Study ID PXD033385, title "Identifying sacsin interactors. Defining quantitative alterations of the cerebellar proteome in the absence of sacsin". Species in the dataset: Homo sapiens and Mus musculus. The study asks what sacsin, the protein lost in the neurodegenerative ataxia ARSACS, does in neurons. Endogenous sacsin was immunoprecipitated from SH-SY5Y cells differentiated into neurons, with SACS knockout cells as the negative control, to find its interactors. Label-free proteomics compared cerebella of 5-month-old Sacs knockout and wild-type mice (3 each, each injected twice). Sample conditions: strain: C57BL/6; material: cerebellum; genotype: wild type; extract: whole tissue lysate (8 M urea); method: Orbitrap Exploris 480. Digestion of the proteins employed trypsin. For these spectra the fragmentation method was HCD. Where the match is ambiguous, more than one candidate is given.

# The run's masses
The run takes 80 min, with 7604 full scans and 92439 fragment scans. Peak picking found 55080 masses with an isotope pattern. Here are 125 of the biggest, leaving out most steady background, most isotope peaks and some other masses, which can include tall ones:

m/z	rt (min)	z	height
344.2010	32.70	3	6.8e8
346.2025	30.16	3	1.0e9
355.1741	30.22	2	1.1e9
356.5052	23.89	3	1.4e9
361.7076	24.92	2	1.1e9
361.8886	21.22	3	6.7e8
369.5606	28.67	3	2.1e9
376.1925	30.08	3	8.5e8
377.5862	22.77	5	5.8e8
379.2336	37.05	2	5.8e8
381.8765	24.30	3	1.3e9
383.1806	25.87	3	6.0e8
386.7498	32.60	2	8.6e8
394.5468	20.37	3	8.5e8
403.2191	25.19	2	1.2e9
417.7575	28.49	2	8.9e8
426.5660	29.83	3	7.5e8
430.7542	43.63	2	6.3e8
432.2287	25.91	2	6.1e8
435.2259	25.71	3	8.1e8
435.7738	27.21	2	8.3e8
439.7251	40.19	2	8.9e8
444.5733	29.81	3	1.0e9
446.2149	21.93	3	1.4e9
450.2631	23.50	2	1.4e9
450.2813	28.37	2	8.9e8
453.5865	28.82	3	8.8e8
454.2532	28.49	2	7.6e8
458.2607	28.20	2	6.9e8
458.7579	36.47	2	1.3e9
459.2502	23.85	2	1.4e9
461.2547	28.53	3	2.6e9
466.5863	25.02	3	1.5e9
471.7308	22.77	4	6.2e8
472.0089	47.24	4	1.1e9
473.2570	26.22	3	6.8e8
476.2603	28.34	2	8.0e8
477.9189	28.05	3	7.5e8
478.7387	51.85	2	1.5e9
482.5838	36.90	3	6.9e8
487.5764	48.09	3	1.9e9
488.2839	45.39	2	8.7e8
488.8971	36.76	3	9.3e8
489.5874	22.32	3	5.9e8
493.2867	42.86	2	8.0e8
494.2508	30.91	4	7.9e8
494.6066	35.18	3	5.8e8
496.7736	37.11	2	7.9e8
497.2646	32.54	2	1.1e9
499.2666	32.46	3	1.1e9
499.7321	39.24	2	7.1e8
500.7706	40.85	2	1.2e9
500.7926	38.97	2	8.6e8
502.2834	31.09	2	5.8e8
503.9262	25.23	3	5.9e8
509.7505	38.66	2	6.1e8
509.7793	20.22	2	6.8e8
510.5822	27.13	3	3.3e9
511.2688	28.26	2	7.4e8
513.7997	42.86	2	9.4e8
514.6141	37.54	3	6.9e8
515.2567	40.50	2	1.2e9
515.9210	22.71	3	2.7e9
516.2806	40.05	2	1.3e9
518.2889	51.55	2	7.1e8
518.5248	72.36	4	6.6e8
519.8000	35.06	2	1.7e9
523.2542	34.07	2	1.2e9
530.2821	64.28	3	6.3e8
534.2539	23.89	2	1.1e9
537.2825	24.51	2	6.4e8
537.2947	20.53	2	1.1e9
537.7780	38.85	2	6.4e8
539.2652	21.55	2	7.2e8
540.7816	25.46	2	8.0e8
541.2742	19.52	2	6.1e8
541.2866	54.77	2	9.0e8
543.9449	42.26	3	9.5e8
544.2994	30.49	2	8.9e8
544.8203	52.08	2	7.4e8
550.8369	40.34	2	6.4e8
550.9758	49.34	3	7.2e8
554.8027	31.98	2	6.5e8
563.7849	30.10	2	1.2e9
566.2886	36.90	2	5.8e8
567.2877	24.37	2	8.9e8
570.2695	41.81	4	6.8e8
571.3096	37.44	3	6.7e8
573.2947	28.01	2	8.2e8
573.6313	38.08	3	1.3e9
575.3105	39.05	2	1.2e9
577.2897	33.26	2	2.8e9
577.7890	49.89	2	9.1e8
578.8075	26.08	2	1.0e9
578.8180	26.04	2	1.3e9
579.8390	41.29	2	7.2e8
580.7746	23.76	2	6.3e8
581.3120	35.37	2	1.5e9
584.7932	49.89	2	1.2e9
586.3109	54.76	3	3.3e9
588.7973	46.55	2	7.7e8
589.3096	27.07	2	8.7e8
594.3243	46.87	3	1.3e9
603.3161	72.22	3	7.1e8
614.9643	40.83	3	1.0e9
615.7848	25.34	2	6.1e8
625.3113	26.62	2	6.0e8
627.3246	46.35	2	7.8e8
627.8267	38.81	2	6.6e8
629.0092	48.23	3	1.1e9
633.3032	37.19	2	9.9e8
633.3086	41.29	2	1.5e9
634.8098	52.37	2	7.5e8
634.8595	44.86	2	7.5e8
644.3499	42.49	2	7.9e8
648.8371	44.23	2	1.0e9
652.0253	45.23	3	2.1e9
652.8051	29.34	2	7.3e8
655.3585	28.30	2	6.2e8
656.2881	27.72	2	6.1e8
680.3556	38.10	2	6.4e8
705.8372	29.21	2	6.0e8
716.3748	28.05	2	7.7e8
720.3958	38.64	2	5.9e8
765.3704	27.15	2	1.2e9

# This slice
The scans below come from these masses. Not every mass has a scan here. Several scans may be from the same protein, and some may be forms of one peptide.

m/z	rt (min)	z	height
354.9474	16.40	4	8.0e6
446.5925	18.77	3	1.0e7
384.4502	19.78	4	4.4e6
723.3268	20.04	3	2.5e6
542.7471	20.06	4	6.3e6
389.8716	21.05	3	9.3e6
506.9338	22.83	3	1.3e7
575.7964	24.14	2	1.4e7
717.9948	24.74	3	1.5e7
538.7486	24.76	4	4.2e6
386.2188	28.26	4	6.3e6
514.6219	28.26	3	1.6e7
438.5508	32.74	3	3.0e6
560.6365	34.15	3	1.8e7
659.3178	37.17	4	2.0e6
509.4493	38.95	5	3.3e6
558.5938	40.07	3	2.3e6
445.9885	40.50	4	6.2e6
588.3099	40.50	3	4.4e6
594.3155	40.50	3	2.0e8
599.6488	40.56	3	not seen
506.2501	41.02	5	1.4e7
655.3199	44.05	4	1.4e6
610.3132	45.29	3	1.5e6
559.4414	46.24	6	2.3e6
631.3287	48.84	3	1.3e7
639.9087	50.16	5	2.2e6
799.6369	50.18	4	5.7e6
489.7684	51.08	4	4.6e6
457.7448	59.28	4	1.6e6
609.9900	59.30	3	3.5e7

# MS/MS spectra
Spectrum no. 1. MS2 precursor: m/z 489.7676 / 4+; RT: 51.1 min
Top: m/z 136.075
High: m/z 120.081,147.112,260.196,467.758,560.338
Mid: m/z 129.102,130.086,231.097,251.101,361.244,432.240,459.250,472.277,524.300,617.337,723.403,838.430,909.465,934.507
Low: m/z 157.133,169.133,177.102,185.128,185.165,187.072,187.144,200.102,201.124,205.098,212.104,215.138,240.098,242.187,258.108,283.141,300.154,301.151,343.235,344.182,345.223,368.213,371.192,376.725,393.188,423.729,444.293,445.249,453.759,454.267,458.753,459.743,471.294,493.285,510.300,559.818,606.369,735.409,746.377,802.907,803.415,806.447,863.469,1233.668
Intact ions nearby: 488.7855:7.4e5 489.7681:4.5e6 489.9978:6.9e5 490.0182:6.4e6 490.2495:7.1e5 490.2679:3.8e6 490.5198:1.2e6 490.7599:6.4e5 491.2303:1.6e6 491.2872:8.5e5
Fragment ions:
y1 +K: 147.112
y2 +I: 260.196
y3 +T: 361.244
y5 +AQ: 560.338
y6 +Y: 723.403
y7 +D: 838.430
y8 +A: 909.465
b4: 493.285
b5 +L: 606.369
b6 +E: 735.409
b6^2: 368.213
b7 +Q: 863.469
b7^2: 432.240
b8 +A: 934.507
b8^2: 467.758
b9^2 +L: 524.300
b10^2 +A: 559.818
b11^2 +D: 617.337
y1-H2O: 129.102
y1-NH3: 130.086
y2-H2O: 242.187
y3-H2O: 343.235
y4-H2O: 471.294
y4-NH3: 472.277
b7-NH3^2: 423.729
b8-H2O^2: 458.753
b8-NH3^2: 459.250
internal AL-CO: 157.133
internal AL: 185.128
internal AD: 187.072
internal TI-CO: 187.144
internal QA: 200.102
internal TI: 215.138
internal EQ-H2O: 240.098
internal EQ: 258.108
internal AQT-H2O: 283.141
internal LAD: 300.154
internal AQT: 301.151
internal LEQ: 371.192
Y immonium: 136.075
Call: KHQVLEQALADYAQTIK
Match confidence: 99%

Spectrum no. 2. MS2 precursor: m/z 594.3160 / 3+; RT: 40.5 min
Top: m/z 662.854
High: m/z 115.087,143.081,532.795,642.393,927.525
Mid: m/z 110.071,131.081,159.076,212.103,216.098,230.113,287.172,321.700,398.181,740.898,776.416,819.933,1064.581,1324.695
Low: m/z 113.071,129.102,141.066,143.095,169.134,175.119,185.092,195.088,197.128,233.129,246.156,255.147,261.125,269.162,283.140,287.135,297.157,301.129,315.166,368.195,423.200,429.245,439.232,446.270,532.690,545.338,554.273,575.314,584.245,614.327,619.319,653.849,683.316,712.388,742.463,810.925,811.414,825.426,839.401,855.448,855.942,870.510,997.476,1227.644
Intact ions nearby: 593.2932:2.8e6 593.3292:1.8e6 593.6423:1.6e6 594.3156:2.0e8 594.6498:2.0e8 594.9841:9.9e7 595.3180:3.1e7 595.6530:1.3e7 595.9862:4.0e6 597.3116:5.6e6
Fragment ions:
y1 +R: 175.119
y2 +A: 246.156
y4 +SL: 446.270
y5 +V: 545.338
y6 +P: 642.393
y6^2: 321.700
y8 +EV: 870.510
y9 +G: 927.525
y10 +H: 1064.581
y10^2: 532.795
y11 +Y: 1227.644
y11^2: 614.327
y12 +P: 1324.695
y12^2: 662.854
y13^2 +V: 712.388
y14^2 +G: 740.898
y15^2 +A: 776.416
y16^2 +S: 819.933
y17^2 +A: 855.448
b2 +AA: 143.081
b3 +S: 230.113
y4-NH3: 429.245
y12-H2O^2: 653.849
y16-H2O^2: 810.925
y16-NH3^2: 811.414
b3-H2O: 212.103
b4-H2O: 283.140
b6-H2O: 439.232
a2: 115.087
internal AS-CO: 131.081
internal AS-H2O: 141.066
internal AS: 159.076
internal VP-CO: 169.134
internal HG: 195.088
internal VP: 197.128
internal SAG: 216.098
internal PY-CO: 233.129
internal PY: 261.125
internal ASAG: 287.135
internal YH: 301.129
internal SAGV: 315.166
internal PYH: 398.181
internal HGEV: 423.200
internal PYHGE: 584.245
internal PYHGEV: 683.316
H immonium: 110.071
y17^2 13C: 855.942
Call: AASAGVPYHGEVPVSLAR
Match confidence: 99%

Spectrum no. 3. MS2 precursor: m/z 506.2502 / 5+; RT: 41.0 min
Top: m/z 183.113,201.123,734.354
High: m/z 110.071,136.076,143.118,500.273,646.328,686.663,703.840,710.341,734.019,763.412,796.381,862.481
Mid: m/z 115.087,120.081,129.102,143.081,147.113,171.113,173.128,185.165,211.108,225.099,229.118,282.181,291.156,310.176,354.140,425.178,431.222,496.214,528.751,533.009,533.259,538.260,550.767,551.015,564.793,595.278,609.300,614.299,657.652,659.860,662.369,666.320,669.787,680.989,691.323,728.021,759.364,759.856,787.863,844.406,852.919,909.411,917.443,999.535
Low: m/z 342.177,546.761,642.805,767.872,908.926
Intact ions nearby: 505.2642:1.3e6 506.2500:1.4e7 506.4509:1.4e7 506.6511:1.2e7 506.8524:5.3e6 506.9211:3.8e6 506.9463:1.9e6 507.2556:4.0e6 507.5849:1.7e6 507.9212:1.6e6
Fragment ions:
y1 +K: 147.113
y5: 662.369
y6 +T: 763.412
y7 +V: 862.481
y8 +H: 999.535
y8^2: 500.273
y9^2 +E: 564.793
y10^2 +Y: 646.328
y10^3: 431.222
y11^2 +D: 703.840
y12^2 +Q: 767.872
y13^2 +G: 796.381
y14^2 +L: 852.919
y15^2 +E: 917.443
y16^3 +H: 657.652
y17^3 +S: 686.663
y18^3 +A: 710.341
y19^3 +A: 734.019
b2 +EV: 229.118
y1-H2O: 129.102
y13-NH3^2: 787.863
y14-NH3^2: 844.406
y15-NH3^2: 908.926
b2-H2O: 211.108
b3-H2O: 310.176
b13-H2O^2: 691.323
a2: 201.123
internal AA-CO: 115.087
internal AA: 143.081
internal VA-CO: 143.118
internal VA: 171.113
internal SH: 225.099
internal SHE: 354.140
internal ASHE: 425.178
H immonium: 110.071
Y immonium: 136.076
y19^3 13C: 734.354
Call: EVVAASHELGQDYEHVTMLRDK
Match confidence: 99%

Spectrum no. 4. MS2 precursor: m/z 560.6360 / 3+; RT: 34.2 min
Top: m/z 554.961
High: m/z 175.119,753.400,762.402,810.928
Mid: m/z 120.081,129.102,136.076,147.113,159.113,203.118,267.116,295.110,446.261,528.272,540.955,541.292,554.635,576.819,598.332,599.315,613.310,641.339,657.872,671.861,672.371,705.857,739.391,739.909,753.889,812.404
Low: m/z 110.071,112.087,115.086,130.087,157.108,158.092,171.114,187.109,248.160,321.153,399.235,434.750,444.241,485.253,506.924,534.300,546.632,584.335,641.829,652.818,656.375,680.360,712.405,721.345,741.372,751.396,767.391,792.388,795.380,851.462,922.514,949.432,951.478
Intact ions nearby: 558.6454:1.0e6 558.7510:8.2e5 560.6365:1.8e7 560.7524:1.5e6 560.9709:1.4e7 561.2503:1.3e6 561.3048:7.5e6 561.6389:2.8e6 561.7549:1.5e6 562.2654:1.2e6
Fragment ions:
y1 +R: 175.119
y3 +FY: 485.253
y4 +Q: 613.310
y5 +Q: 741.372
y6 +A: 812.404
y8^2 +LR: 541.292
y9^2 +A: 576.819
y10^2 +E: 641.339
y11^2 +E: 705.857
y12^2 +L: 762.402
b3 +RLE: 399.235
b4 +E: 528.272
b5 +A: 599.315
b6 +L: 712.405
b7^2 +R: 434.750
b9^2 +AQ: 534.300
b10^2 +Q: 598.332
b11^2 +F: 671.861
b12^2 +Y: 753.400
y1-H2O: 157.108
y1-NH3: 158.092
y2-NH3: 321.153
y6-NH3: 795.380
y7-NH3: 951.478
y12-NH3^2: 753.889
b7-NH3: 851.462
b8-NH3: 922.514
prec-H2O^3: 554.635
prec-NH3^3: 554.961
R-NH3 immonium: 112.087
F immonium: 120.081
Y immonium: 136.076
Call: RLEEALRAQQFYR
Match confidence: 99%

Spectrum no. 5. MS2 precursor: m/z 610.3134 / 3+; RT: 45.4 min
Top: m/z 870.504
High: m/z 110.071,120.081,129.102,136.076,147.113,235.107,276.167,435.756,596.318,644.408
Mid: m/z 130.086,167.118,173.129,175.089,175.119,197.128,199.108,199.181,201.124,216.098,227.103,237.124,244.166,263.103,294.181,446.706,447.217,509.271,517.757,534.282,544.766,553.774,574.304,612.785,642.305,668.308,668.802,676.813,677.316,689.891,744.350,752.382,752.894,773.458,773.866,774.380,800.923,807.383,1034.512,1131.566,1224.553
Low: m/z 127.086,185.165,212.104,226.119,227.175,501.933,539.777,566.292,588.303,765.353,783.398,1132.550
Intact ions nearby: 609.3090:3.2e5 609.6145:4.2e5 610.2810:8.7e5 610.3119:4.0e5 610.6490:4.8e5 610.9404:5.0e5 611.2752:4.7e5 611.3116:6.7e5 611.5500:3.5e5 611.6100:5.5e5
Fragment ions:
y1 +R: 175.119
y6: 644.408
y7 +E: 773.458
y8 +P: 870.504
y8^2: 435.756
y13^2: 689.891
y14^3 +M[+15.9949]: 509.271
b7: 744.350
b12-H2O: 1224.553
a2: 175.089
internal PPV: 294.181
Call: AMTM[+15.9949]PPVSQPEGSIVLR
Match confidence: 55%
Other possibilities: AM[+15.9949]TMPPVSQPEGSIVLR (prob. 35%)

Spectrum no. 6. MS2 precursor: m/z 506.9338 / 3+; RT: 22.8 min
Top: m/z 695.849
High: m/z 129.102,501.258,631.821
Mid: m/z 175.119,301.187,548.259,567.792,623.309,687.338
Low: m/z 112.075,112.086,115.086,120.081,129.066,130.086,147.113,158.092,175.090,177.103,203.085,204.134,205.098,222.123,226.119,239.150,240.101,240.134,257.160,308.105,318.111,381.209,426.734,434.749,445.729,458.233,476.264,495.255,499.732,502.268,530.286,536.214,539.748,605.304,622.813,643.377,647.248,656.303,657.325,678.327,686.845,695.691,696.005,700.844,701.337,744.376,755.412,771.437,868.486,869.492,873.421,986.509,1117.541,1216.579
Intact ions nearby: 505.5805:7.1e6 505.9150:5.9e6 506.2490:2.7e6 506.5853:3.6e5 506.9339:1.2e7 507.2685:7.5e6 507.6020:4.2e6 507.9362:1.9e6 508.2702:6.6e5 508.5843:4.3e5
Fragment ions:
y1 +R: 175.119
y4 +MAV: 476.264
y5 +E: 605.304
y6^2 +R: 381.209
y7^2 +E: 445.729
y8^2 +L: 502.268
y9^2 +M: 567.792
y10^2 +Q: 631.821
y11^2 +Q: 695.849
b2 +KQ: 257.160
b10^2: 623.309
y1-NH3: 158.092
y6-NH3: 744.376
y7-NH3: 873.421
y8-NH3: 986.509
y9-NH3: 1117.541
y10-H2O^2: 622.813
y11-H2O^2: 686.845
y11-NH3^2: 687.338
b2-H2O: 239.150
b2-NH3: 240.134
b2-H2O^2: 120.081
prec-NH3^3: 501.258
R-NH3 immonium: 112.086
Call: KQQMLEREMAVR
Match confidence: 99%
Probably co-isolated: MADSGGQPQLTQPGK, charge 3, m/z 505.58; its peaks: y1 147.113, b2 203.085, y2 204.134, y3 301.187, b3 318.111, y6 643.377, b7 647.248, y7 771.437, y8 868.486

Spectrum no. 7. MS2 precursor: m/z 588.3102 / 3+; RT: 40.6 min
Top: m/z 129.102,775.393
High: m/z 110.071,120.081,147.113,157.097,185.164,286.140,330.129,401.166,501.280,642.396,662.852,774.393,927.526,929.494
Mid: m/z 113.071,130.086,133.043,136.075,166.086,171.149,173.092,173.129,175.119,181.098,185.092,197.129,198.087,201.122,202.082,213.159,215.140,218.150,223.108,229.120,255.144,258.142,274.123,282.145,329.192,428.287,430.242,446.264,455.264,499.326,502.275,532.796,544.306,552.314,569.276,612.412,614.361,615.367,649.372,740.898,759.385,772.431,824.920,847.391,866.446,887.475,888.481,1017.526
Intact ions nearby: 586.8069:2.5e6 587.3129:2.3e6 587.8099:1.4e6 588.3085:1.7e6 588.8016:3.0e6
Fragment ions:
y1 +R: 175.119
y4 +SLA: 446.264
y6 +PV: 642.396
y9 +GEV: 927.526
y10^2 +H: 532.796
y12^2 +PY: 662.852
y14^2 +GV: 740.898
b16^2: 759.385
y9-H2O^2: 455.264
H immonium: 110.071
Y immonium: 136.075
Call: AAS[-18.0106]AGVPYHGEVPVSLAR
Match confidence: 35%
Other possibilities: another sequence or form (prob. 65%)

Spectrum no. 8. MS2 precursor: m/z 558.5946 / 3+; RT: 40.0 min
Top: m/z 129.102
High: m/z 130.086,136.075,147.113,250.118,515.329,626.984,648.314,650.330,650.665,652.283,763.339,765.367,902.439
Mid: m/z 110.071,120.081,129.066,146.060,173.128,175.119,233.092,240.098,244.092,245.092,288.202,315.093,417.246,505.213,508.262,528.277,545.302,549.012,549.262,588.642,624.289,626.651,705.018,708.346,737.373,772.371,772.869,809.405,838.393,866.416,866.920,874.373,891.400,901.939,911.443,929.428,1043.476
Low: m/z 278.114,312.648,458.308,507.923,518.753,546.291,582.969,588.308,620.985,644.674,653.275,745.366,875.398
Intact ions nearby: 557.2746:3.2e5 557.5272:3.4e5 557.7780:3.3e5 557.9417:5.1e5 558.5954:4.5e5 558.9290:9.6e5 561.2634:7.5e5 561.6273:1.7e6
Fragment ions:
y1 +R: 175.119
y2 +L: 288.202
y3 +E: 417.246
y4 +Q: 545.302
y5 +C: 648.314
y6 +D: 763.339
y7 +Q: 891.400
y12^2: 772.869
b7: 911.443
y4-NH3: 528.277
y7-NH3: 874.373
b2-H2O: 240.098
b4-H2O: 505.213
b5-H2O: 652.283
b5-NH3: 653.275
b6-H2O: 765.367
H immonium: 110.071
F immonium: 120.081
Call: EQQHFLQDCQELR
Match confidence: 99%

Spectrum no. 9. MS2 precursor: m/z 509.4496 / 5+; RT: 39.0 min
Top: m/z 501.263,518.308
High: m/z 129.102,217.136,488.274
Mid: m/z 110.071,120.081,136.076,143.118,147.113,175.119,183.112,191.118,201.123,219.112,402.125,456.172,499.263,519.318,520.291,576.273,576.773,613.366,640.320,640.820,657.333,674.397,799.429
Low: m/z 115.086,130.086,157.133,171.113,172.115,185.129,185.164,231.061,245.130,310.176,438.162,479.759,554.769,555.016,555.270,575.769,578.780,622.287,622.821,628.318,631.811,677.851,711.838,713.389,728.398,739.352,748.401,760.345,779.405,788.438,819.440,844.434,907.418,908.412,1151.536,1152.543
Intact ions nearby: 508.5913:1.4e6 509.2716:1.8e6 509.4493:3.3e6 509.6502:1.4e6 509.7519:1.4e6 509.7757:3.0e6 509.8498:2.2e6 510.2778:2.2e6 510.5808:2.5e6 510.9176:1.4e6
Against scan 3, the neutral mass is about 16.00 Da heavier. Recurring here: scan 3's y1. Moved by the same mass, divided by the ion's charge: scan 3's y6 to 779.405, y11^2 to 711.838, y19^3 to 739.352.
Fragment ions:
y1 +K: 147.113
y6: 779.405
y11^2: 711.838
y19^3: 739.352
y1-H2O: 129.102
y1-NH3: 130.086
y8-H2O^2: 499.263
b3-H2O: 310.176
a2: 201.123
H immonium: 110.071
Y immonium: 136.076
Call: EVVAASHELGQDYEHVTM[+15.9949]LRDK
Match confidence: 60%
Other possibilities: another sequence or form (prob. 40%)
Probably co-isolated: DDNGVPFVR, charge 2, m/z 509.75; its peaks: y1 175.119, b2 231.061, b4 402.125, y4 518.308, y6 674.397, y7 788.438

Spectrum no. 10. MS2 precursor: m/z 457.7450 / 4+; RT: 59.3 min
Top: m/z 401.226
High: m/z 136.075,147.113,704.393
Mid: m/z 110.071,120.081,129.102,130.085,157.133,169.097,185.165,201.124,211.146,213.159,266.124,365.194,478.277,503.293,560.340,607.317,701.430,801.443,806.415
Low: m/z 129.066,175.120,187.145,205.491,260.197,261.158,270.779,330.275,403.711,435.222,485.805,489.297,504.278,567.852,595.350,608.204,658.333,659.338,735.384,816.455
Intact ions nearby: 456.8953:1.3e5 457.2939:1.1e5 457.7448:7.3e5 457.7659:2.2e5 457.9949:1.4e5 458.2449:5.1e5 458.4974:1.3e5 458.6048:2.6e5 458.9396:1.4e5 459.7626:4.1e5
Relative to scan 1, this peptide measures about 128.09 Da lighter. Recurring here: scan 1's y1, y2 and y5. Moved by the same mass: that scan's b4 to 365.194 (b3 here), b5 to 478.277 (b4 here), b6 to 607.317 (b5 here), b7 to 735.384 (b6 here), b8 to 806.415 (b7 here).
Fragment ions:
y1 +K: 147.113
y2 +I: 260.197
y5 +AQT: 560.340
b2 +HQ: 266.124
b3 +V: 365.194
b4 +L: 478.277
b5 +E: 607.317
b6 +Q: 735.384
b7 +A: 806.415
b7^2: 403.711
y1-H2O: 129.102
y1-NH3: 130.085
H immonium: 110.071
Y immonium: 136.075
Call: HQVLEQALADYAQTIK
Match confidence: 99%

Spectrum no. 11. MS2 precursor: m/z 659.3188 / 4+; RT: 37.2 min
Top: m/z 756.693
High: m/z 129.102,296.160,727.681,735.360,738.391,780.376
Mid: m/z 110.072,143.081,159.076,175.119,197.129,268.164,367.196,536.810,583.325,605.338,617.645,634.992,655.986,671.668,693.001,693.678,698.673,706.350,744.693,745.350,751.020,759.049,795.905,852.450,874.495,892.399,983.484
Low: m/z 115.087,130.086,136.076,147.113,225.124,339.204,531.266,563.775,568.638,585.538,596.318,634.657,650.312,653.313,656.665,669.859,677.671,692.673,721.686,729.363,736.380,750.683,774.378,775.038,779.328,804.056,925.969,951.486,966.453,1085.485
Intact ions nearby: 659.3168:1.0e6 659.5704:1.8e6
Fragment ions:
y1 +R: 175.119
y9^2: 536.810
y10^2 +H: 605.338
y11^2 +E: 669.859
y12^2 +H: 738.391
y13^2 +D: 795.905
y14^2 +I: 852.450
y14^3: 568.638
y15^2 +M[+15.9949]: 925.969
y15^3: 617.645
y16^2 +D: 983.484
y16^3: 655.986
y17^3 +Q: 698.673
y18^3 +S: 727.681
y19^3 +S: 756.693
y20^3 +A: 780.376
y21^3 +A: 804.056
b2 +[-17.0265]-QL: 225.124
b3 +A: 296.160
b4 +A: 367.196
a2: 197.129
a3: 268.164
a4: 339.204
internal AA-CO: 115.087
internal AA: 143.081
internal AS: 159.076
H immonium: 110.072
Call: [-17.0265]-QLAASSQDM[+15.9949]IDHEHPESTRLTIR
Match confidence: 99%

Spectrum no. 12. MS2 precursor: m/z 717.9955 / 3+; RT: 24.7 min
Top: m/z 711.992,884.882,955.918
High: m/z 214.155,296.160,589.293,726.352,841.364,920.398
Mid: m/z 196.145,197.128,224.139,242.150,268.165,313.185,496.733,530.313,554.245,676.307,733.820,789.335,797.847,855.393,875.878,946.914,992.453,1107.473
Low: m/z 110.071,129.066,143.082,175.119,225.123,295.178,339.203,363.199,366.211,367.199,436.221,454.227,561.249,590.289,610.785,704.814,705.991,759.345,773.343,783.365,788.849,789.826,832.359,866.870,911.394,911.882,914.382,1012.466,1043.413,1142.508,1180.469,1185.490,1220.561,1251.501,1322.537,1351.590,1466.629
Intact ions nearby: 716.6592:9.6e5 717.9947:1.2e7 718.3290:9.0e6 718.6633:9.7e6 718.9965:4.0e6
Fragment ions:
y1 +R: 175.119
y3 +ST: 363.199
y5 +PE: 589.293
y6 +H: 726.352
y7 +E: 855.393
y8 +H: 992.453
y8^2: 496.733
y9 +D: 1107.473
y9^2: 554.245
y10 +I: 1220.561
y10^2: 610.785
y11 +M: 1351.590
y11^2: 676.307
y12 +D: 1466.629
y12^2: 733.820
y13^2 +Q: 797.847
y14^2 +S: 841.364
y15^2 +S: 884.882
y16^2 +A: 920.398
y17^2 +A: 955.918
y18^2 +L: 1012.466
b2 +QL: 242.150
b3 +A: 313.185
y13-H2O^2: 788.849
y13-NH3^2: 789.335
y14-H2O^2: 832.359
y15-H2O^2: 875.878
y16-H2O^2: 911.394
y16-NH3^2: 911.882
y17-H2O^2: 946.914
b2-H2O: 224.139
b2-NH3: 225.123
b3-H2O: 295.178
b3-NH3: 296.160
b4-H2O: 366.211
b4-NH3: 367.199
b5-NH3: 454.227
b8-H2O: 783.365
b11-H2O: 1142.508
b13-H2O^2: 704.814
b14-H2O^2: 773.343
a2: 214.155
prec-H2O^3: 711.992
internal AA: 143.082
H immonium: 110.071
Call: QLAASSQDMIDHEHPESTR
Match confidence: 99%

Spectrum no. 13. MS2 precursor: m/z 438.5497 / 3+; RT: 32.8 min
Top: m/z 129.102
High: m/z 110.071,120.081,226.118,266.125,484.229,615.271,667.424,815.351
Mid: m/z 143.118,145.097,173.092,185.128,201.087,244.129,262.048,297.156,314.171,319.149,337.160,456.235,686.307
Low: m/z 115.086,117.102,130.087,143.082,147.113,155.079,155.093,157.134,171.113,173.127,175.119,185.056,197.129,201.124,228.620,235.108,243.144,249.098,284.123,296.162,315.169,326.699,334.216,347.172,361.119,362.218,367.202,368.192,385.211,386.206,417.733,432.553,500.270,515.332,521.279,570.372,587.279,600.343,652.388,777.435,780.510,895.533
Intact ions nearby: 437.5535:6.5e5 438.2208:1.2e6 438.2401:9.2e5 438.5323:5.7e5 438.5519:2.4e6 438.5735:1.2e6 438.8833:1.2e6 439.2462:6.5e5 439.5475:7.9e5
Fragment ions:
y1 +K: 147.113
y2 +N[-17.0265]: 244.129
y3 +A: 315.169
y4 +A: 386.206
b2 +HQ: 266.125
b3 +A: 337.160
b4 +F: 484.229
b5 +M: 615.271
b6 +A: 686.307
b7 +E: 815.351
y1-H2O: 129.102
y1-NH3: 130.087
y2-H2O: 226.118
y3-H2O: 297.156
y4-H2O: 368.192
b2-NH3: 249.098
b3-H2O: 319.149
a4: 456.235
a5: 587.279
internal AEL-H2O: 296.162
internal AEL: 314.171
internal QAF: 347.172
internal AELA: 385.211
H immonium: 110.071
F immonium: 120.081
Call: HQAFMAELAAN[-17.0265]K
Match confidence: 70%
Other possibilities: another sequence or form (prob. 30%)

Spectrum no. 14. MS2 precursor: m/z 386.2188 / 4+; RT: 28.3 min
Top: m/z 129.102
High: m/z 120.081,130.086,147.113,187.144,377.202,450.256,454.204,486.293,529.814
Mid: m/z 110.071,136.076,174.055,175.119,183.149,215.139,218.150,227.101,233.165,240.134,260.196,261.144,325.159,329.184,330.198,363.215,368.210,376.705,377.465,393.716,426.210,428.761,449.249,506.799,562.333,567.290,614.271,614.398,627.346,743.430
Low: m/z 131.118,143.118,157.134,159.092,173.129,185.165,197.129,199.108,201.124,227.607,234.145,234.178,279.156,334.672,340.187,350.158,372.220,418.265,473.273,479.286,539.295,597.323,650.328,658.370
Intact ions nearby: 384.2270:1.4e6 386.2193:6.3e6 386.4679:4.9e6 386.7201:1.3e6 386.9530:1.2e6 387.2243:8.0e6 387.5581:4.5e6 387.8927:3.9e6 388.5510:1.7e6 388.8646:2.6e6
Fragment ions:
y1 +K: 147.113
y2 +L: 260.196
y4 +PE: 486.293
y5 +K: 614.398
y6 +E: 743.430
y6^2: 372.220
y7^2 +L: 428.761
y8^2 +T: 479.286
y1-H2O: 129.102
y1-NH3: 130.086
y6-H2O^2: 363.215
b3-H2O: 325.159
b4-H2O: 454.204
b4-H2O^2: 227.607
b5-H2O: 567.290
b6-H2O^2: 334.672
internal PEL: 340.187
Call: EGRELTLEKPELK
Match confidence: 99%

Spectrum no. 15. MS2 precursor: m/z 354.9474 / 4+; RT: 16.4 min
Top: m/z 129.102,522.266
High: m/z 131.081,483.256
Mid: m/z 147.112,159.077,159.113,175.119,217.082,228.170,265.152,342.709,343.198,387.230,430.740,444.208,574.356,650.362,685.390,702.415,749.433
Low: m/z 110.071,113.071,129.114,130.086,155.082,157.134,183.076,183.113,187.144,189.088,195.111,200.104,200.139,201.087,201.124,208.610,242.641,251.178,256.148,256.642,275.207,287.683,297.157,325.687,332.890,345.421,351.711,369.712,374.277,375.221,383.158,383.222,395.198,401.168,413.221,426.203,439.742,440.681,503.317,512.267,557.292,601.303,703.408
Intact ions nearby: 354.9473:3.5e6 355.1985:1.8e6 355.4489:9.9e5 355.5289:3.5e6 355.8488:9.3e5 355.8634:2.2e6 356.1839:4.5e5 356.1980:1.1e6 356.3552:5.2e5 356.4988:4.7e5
Fragment ions:
y1 +K: 147.112
y2 +K: 275.207
y3 +V: 374.277
y4 +E: 503.317
y5 +A: 574.356
y5^2: 287.683
y6 +Q: 702.415
y6^2: 351.711
y7^2 +A: 387.230
y8^2 +S: 430.740
b2 +AK: 200.139
b4 +DE: 444.208
b5 +L: 557.292
y1-H2O: 129.102
y1-NH3: 130.086
y6-NH3: 685.390
y6-H2O^2: 342.709
y6-NH3^2: 343.198
b2-NH3: 183.113
b3-H2O: 297.157
b4-H2O: 426.203
Call: AKDELSAQAEVKK
Match confidence: 99%

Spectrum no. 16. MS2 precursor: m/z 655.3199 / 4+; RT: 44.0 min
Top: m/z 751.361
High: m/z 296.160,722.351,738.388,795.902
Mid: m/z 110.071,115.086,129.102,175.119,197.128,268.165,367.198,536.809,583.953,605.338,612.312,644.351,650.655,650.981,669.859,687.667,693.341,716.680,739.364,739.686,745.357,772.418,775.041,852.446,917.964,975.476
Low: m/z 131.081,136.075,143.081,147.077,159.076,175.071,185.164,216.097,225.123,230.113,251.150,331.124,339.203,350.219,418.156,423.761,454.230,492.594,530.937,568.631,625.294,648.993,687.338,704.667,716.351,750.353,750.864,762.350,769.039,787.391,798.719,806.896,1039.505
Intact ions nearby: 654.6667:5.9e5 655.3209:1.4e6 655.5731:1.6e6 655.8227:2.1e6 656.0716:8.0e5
Compared with scan 11, the neutral mass is about 16.00 Da lighter. Shared peaks include scan 11's y1, y9^2, y10^2, y11^2, y12^2, y13^2, y14^2 and y14^3. Moved by the same mass, divided by the ion's charge: that scan's y15^2 to 917.964, y15^3 to 612.312, y16^2 to 975.476, y16^3 to 650.655, y17^3 to 693.341.
Fragment ions:
y1 +R: 175.119
y7^2: 423.761
y9^2 +PE: 536.809
y10^2 +H: 605.338
y11^2 +E: 669.859
y12^2 +H: 738.388
y12^3: 492.594
y13^2 +D: 795.902
y13^3: 530.937
y14^2 +I: 852.446
y14^3: 568.631
y15^2 +M: 917.964
y15^3: 612.312
y16^2 +D: 975.476
y16^3: 650.655
y17^2 +Q: 1039.505
y17^3: 693.341
y18^3 +S: 722.351
y19^3 +S: 751.361
y20^3 +A: 775.041
y21^3 +A: 798.719
b2 +[-17.0265]-QL: 225.123
b3 +A: 296.160
b4 +A: 367.198
b5 +S: 454.230
y13-NH3^2: 787.391
a2: 197.128
a3: 268.165
a4: 339.203
internal AA-CO: 115.086
internal AS-CO: 131.081
internal AA: 143.081
internal SS-CO: 147.077
internal AS: 159.076
internal SS: 175.071
internal SQ: 216.097
internal AAS: 230.113
internal SQD: 331.124
internal SSQD: 418.156
H immonium: 110.071
Call: [-17.0265]-QLAASSQDMIDHEHPESTRLTIR
Match confidence: 99%

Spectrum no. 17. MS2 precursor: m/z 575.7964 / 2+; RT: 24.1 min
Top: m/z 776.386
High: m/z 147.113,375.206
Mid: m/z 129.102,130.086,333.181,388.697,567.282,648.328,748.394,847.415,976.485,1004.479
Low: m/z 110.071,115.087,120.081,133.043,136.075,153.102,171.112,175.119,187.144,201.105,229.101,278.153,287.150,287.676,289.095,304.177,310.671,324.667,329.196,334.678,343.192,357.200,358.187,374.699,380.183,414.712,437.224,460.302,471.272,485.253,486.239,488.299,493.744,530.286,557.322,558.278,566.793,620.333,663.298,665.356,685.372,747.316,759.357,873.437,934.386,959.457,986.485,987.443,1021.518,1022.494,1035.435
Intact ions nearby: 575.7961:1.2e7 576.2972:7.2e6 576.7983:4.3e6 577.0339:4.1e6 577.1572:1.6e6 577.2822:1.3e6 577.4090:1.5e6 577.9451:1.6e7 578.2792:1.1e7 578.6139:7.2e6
Fragment ions:
y1 +K: 147.113
y2 +M: 278.153
y3 +P: 375.206
y5 +C[+57.0215]Q: 663.298
y7 +LA: 847.415
b2 +FR: 304.177
b4 +LA: 488.299
b5 +C[+57.0215]: 648.328
b5^2: 324.667
b6 +Q: 776.386
b6^2: 388.697
b7 +P: 873.437
b7^2: 437.224
b8 +M: 1004.479
y1-H2O: 129.102
y1-NH3: 130.086
y4-H2O: 485.253
y4-NH3: 486.239
b2-NH3: 287.150
b4-NH3: 471.272
b6-NH3: 759.357
b6-NH3^2: 380.183
a4: 460.302
a5: 620.333
a6: 748.394
a8: 976.485
prec-H2O^2: 566.793
prec-NH3^2: 567.282
internal PM-CO: 201.105
internal PM: 229.101
internal C[+57.0215]Q: 289.095
F immonium: 120.081
C(cam) immonium: 133.043
Call: FRLAC[+57.0215]QPMK
Match confidence: 40%
Other possibilities: FRALC[+57.0215]QPMK (prob. 35%); another sequence or form (prob. 25%)

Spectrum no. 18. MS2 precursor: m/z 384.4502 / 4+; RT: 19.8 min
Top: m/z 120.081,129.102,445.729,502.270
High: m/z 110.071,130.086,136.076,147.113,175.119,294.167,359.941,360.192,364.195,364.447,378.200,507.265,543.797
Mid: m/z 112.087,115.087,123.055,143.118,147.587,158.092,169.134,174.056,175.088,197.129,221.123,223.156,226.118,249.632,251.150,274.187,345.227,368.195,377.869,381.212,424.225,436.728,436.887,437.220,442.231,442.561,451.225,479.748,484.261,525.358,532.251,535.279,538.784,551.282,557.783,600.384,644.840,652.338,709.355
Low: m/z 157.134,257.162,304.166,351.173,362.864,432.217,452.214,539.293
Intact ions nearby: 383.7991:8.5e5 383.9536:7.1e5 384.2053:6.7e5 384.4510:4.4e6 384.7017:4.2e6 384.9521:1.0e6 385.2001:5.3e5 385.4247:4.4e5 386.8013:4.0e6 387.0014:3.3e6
Relative to scan 6, this peptide measures about 15.99 Da heavier. Shared peaks include that scan's b2, y1, y6^2, y7^2 and y8^2.
Fragment ions:
y1 +R: 175.119
y2 +V: 274.187
y3 +A: 345.227
y6^2 +REM: 381.212
y7^2 +E: 445.729
y8^2 +L: 502.270
b2 +KQ: 257.162
b4 +QM[+15.9949]: 532.251
y1-NH3: 158.092
y7-H2O^2: 436.728
y7-NH3^2: 437.220
b2-H2O^2: 120.081
b3-NH3: 368.195
R-NH3 immonium: 112.087
Call: KQQM[+15.9949]LEREMAVR
Match confidence: 99%

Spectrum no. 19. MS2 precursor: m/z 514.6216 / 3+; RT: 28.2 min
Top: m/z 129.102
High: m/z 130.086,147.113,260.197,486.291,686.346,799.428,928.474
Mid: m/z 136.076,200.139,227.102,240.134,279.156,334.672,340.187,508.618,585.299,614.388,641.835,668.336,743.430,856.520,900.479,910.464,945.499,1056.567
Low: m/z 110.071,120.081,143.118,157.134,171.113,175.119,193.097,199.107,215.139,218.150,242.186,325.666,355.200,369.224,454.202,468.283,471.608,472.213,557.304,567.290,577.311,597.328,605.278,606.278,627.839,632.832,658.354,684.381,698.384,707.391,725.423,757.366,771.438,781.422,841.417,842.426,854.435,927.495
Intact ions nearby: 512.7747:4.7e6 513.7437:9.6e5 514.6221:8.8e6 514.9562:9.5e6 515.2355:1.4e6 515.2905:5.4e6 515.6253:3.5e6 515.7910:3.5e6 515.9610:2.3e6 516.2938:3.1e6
Same neutral mass as scan 14, at another charge and at about the same time. The peaks in common include scan 14's y1, y2, y4, y5 and y6.
Fragment ions:
y1 +K: 147.113
y2 +L: 260.197
y4 +PE: 486.291
y5 +K: 614.388
y6 +E: 743.430
y7 +L: 856.520
y12^3: 471.608
b4: 472.213
b5 +L: 585.299
b6 +T: 686.346
b7 +L: 799.428
b8 +E: 928.474
b9 +K: 1056.567
b10^2 +P: 577.311
b11^2 +E: 641.835
b12^2 +L: 698.384
y1-H2O: 129.102
y1-NH3: 130.086
y2-H2O: 242.186
y4-H2O: 468.283
y6-H2O: 725.423
b4-H2O: 454.202
b5-H2O: 567.290
b6-H2O: 668.336
b6-H2O^2: 334.672
b7-H2O: 781.422
b8-H2O: 910.464
b11-H2O^2: 632.832
a5: 557.304
a6: 658.354
a7: 771.438
a8: 900.479
prec-H2O^3: 508.618
internal PE-CO: 199.107
internal LT: 215.139
internal PE: 227.102
internal PEL: 340.187
internal EKP: 355.200
Call: EGRELTLEKPELK
Match confidence: 99%

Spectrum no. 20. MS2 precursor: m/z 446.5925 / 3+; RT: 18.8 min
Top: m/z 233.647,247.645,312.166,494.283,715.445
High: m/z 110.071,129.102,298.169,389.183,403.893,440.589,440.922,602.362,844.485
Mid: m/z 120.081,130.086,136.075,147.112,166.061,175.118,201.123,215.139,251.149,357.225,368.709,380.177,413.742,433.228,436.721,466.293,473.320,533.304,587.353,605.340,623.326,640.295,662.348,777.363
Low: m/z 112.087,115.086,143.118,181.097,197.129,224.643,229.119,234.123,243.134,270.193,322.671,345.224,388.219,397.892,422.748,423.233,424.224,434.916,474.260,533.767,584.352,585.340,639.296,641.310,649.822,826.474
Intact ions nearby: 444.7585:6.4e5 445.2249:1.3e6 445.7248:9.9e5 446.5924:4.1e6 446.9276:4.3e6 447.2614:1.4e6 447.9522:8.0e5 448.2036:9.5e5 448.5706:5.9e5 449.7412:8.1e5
Fragment ions:
y1 +K: 147.112
y4 +LRG: 473.320
y5 +E: 602.362
y6 +L: 715.445
y7 +E: 844.485
y7^2: 422.748
b2 +RL: 270.193
b3 +S: 357.225
b4 +H: 494.283
b4^2: 247.645
b5 +E: 623.326
b5^2: 312.166
b6^2 +L: 368.709
b7^2 +E: 433.228
y1-H2O: 129.102
y1-NH3: 130.086
y5-H2O: 584.352
y5-NH3: 585.340
y7-H2O: 826.474
y7-H2O^2: 413.742
b7-H2O^2: 424.224
prec-H2O^3: 440.589
prec-NH3^3: 440.922
internal LS: 201.123
internal EL-CO: 215.139
internal EL: 243.134
H immonium: 110.071
R-NH3 immonium: 112.087
Call: RLSHELELRGK
Match confidence: 99%

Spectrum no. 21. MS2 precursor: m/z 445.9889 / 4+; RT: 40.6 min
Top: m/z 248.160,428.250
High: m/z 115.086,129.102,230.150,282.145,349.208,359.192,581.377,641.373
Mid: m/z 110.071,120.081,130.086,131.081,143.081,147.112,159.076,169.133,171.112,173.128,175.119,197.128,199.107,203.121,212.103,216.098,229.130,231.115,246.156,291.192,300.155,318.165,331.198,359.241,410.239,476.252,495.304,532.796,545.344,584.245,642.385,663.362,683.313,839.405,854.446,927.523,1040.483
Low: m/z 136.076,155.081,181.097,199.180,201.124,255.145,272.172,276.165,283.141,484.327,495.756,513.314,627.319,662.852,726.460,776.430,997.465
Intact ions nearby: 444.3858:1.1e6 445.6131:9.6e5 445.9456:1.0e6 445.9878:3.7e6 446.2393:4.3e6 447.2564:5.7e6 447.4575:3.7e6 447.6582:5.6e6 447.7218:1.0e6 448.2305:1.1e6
Same neutral mass as scan 2, at another charge and at about the same time. Recurring here: that scan's b2, y1, y2, y5, y6, y9, y10^2 and y12^2.
Fragment ions:
y1 +R: 175.119
y2 +A: 246.156
y3 +L: 359.241
y5 +VS: 545.344
y6 +P: 642.385
y9 +GEV: 927.523
y10^2 +H: 532.796
y12^2 +PY: 662.852
b2 +AA: 143.081
b11: 1040.483
y2-NH3: 229.130
b3-H2O: 212.103
b4-H2O: 283.141
a2: 115.086
internal SAG: 216.098
internal PYHGE: 584.245
internal PYHGEV: 683.313
H immonium: 110.071
Y immonium: 136.076
Call: AASAGVPYHGEVPVSLAR
Match confidence: 99%

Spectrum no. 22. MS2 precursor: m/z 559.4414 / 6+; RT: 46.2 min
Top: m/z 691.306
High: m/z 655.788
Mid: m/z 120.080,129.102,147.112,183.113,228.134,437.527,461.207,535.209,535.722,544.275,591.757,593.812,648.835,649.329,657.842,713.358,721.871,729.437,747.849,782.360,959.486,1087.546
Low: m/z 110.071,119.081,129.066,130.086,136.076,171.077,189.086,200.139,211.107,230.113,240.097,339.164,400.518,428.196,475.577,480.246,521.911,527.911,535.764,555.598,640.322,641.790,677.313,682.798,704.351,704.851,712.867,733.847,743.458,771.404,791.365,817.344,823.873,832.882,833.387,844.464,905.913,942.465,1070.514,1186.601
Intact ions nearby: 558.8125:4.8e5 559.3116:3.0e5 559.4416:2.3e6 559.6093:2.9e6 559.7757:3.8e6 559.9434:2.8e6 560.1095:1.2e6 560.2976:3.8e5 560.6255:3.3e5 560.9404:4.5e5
Fragment ions:
y1 +K: 147.112
y6: 729.437
y7 +D: 844.464
y8 +D: 959.486
y8^2: 480.246
y9 +Q: 1087.546
y9^2: 544.275
y10^2 +V: 593.812
y11^2 +Q: 657.842
y12^2 +Q: 721.871
y13^2 +V: 771.404
b6: 817.344
b8^2 +HD: 535.209
b9^2 +I: 591.757
b10^2 +Q: 655.788
b10^3: 437.527
b11^2 +A: 691.306
b11^3: 461.207
b12^2 +L: 747.849
b13^2 +S: 791.365
b13^3: 527.911
b15^2 +TQ: 905.913
y1-H2O: 129.102
y1-NH3: 130.086
y8-NH3: 942.465
y9-NH3: 1070.514
y9-NH3^2: 535.764
y11-H2O^2: 648.835
y11-NH3^2: 649.329
y12-H2O^2: 712.867
y12-NH3^2: 713.358
b11-NH3^2: 682.798
b13-H2O^2: 782.360
b14-H2O^2: 832.882
internal ST-H2O: 171.077
internal ST: 189.086
internal QV-CO: 200.139
internal QV: 228.134
internal TQ: 230.113
H immonium: 110.071
Y immonium: 136.076
b14-H2O^2 13C: 833.387
Call: RHC[+57.0215]AYEHDIQALSTQVQQVQDDGQRLQK
Match confidence: 99%

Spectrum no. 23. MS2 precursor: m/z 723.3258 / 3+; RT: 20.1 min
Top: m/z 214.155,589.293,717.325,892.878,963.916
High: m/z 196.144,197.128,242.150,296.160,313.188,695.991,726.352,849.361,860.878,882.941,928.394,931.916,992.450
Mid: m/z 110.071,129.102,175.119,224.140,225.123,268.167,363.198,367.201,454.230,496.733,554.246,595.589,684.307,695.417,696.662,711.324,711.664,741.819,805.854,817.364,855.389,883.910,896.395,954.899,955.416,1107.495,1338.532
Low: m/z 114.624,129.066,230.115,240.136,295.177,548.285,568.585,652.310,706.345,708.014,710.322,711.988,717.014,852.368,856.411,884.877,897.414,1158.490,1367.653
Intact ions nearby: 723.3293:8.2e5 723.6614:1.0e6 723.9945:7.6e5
Against scan 12, the neutral mass is about 15.99 Da heavier. Shared peaks include that scan's y3, y5, y6, y7, y8, y8^2, y9 and y9^2. Moved by the same mass, divided by the ion's charge: that scan's y11^2 to 684.307, y12^2 to 741.819, y13^2 to 805.854, y14^2 to 849.361, y15^2 to 892.878.
Fragment ions:
y1 +R: 175.119
y3 +ST: 363.198
y5 +PE: 589.293
y6 +H: 726.352
y7 +E: 855.389
y8 +H: 992.450
y8^2: 496.733
y9 +D: 1107.495
y9^2: 554.246
y11^2 +M[+15.9949]I: 684.307
y12^2 +D: 741.819
y13^2 +Q: 805.854
y14^2 +S: 849.361
y15^2 +S: 892.878
y16^2 +A: 928.394
y17^2 +A: 963.916
b2 +QL: 242.150
b3 +A: 313.188
y14-CH4SO^2: 817.364
y15-CH4SO^2: 860.878
y16-CH4SO^2: 896.395
y17-CH4SO^2: 931.916
y17-H2O^2: 954.899
y17-NH3^2: 955.416
b2-H2O: 224.140
b2-NH3: 225.123
b3-H2O: 295.177
b3-NH3: 296.160
b4-NH3: 367.201
b5-NH3: 454.230
b11-H2O: 1158.490
a2: 214.155
prec-H2O^3: 717.325
internal AAS: 230.115
H immonium: 110.071
Call: QLAASSQDM[+15.9949]IDHEHPESTR
Match confidence: 99%

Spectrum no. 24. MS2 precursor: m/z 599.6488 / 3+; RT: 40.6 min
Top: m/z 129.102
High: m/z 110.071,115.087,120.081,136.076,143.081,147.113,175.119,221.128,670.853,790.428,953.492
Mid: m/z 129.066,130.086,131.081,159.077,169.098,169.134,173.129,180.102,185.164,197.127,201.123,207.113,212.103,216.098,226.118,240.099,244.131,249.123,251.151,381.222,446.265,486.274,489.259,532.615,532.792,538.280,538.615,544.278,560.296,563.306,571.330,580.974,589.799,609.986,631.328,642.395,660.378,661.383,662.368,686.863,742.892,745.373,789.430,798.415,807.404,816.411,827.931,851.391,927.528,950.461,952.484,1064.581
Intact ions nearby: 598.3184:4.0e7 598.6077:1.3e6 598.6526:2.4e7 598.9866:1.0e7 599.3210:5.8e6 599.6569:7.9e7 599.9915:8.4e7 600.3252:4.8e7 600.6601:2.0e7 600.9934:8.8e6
Fragment ions:
y1 +R: 175.119
y4 +SLA: 446.265
y6 +PV: 642.395
y9 +GEV: 927.528
y10 +H: 1064.581
y10^2: 532.792
y12^2 +P[+15.9949]Y: 670.853
y16^2: 827.931
b2 +AA: 143.081
b3-H2O: 212.103
a2: 115.087
internal SAG: 216.098
H immonium: 110.071
Y immonium: 136.076
Call: AASAGVP[+15.9949]YHGEVPVSLAR
Match confidence: 40%
Other possibilities: another sequence or form (prob. 60%)

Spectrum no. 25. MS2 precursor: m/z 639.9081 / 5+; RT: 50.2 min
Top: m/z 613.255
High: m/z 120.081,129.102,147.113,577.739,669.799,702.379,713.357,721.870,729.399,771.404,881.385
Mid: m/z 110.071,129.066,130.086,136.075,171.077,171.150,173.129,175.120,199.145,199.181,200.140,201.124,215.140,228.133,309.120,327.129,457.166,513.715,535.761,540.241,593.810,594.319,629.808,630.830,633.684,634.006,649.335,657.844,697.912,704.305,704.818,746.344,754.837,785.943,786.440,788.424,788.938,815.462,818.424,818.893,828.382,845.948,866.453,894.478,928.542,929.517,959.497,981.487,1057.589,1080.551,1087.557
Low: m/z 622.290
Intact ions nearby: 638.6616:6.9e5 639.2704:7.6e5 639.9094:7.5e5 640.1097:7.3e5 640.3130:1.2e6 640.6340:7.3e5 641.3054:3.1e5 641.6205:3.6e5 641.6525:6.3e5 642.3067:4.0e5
Relative to scan 22, the neutral mass is about 156.10 Da lighter. Recurring here: that scan's y1, y8, y9, y10^2, y11^2, y12^2 and y13^2. Shifted by that mass, divided by the ion's charge: that scan's b8^2 to 457.166 (b7^2 here), b9^2 to 513.715 (b8^2 here), b10^2 to 577.739 (b9^2 here), b11^2 to 613.255 (b10^2 here), b12^2 to 669.799 (b11^2 here).
Fragment ions:
y1 +K: 147.113
y8: 959.497
y9 +Q: 1087.557
y10^2 +V: 593.810
y11^2 +Q: 657.844
y12^2 +Q: 721.870
y13^2 +V: 771.404
b7^2: 457.166
b8^2 +I: 513.715
b9^2 +Q: 577.739
b10^2 +A: 613.255
b11^2 +L: 669.799
b19^3: 746.344
y1-H2O: 129.102
y1-NH3: 130.086
y9-NH3^2: 535.761
y11-NH3^2: 649.335
y12-NH3^2: 713.357
b12-H2O^2: 704.305
b13-H2O^2: 754.837
internal LS-CO: 173.129
internal QV-CO: 200.140
internal LS: 201.124
internal QV: 228.133
H immonium: 110.071
Y immonium: 136.075
Call: HC[+57.0215]AYEHDIQALSTQVQQVQDDGQRLQK
Match confidence: 90%

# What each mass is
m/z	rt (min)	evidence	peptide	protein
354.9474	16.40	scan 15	AKDELSAQAEVKK	Sptbn2
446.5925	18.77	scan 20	RLSHELELRGK	Sptbn2
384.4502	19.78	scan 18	KQQM[+15.9949]LEREMAVR	Sptbn2
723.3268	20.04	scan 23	QLAASSQDM[+15.9949]IDHEHPESTR	Sptbn2
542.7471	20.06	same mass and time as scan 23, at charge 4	QLAASSQDM[+15.9949]IDHEHPESTR	Sptbn2
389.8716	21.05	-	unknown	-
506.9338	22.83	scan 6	KQQMLEREMAVR	Sptbn2
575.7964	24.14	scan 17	FRLAC[+57.0215]QPMK (only a guess)	-
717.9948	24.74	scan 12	QLAASSQDMIDHEHPESTR	Sptbn2
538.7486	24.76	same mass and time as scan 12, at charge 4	QLAASSQDMIDHEHPESTR	Sptbn2
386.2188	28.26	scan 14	EGRELTLEKPELK	Sptbn2
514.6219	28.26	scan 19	EGRELTLEKPELK	Sptbn2
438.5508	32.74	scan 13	HQAFMAELAAN[-17.0265]K (uncertain)	Sptbn2, if the peptide is right
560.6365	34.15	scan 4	RLEEALRAQQFYR	Sptbn2
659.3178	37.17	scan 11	[-17.0265]-QLAASSQDM[+15.9949]IDHEHPESTRLTIR	Sptbn2
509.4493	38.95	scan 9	EVVAASHELGQDYEHVTM[+15.9949]LRDK (uncertain)	Sptbn2, if the peptide is right
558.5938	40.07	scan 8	EQQHFLQDCQELR	Sptbn2
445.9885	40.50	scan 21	AASAGVPYHGEVPVSLAR	Sptbn2
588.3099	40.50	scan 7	AAS[-18.0106]AGVPYHGEVPVSLAR (only a guess)	Sptbn2, if the peptide is right
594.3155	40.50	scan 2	AASAGVPYHGEVPVSLAR	Sptbn2
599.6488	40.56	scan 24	AASAGVP[+15.9949]YHGEVPVSLAR (only a guess)	Sptbn2, if the peptide is right
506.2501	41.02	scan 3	EVVAASHELGQDYEHVTMLRDK	Sptbn2
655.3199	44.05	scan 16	[-17.0265]-QLAASSQDMIDHEHPESTRLTIR	Sptbn2
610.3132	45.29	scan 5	AMTM[+15.9949]PPVSQPEGSIVLR (site uncertain)	Sptbn2
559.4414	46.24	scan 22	RHC[+57.0215]AYEHDIQALSTQVQQVQDDGQRLQK	Sptbn2
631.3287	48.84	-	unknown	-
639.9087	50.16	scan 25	HC[+57.0215]AYEHDIQALSTQVQQVQDDGQRLQK	Sptbn2
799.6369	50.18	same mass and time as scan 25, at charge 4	HC[+57.0215]AYEHDIQALSTQVQQVQDDGQRLQK	Sptbn2
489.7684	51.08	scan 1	KHQVLEQALADYAQTIK	Sptbn2
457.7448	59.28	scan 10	HQVLEQALADYAQTIK	Sptbn2
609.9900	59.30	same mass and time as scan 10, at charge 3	HQVLEQALADYAQTIK	Sptbn2

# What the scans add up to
- Scans 1, 2, 3, 4, 5, 6, 8, 10, 11, 12, 14, 15, 16, 18, 19, 20, 21, 22, 23 and 25: 15 peptides of Spectrin beta chain (Sptbn2, Q68FG2). These scans cover residues 1279-1291, 1339-1351, 1424-1435, 1572-1595, 1617-1668, 1714-1735, 1841-1868, 2263-2280 and 2352-2368 of its 2388 residues. Scans 7, 9, 13 and 24 may belong here too.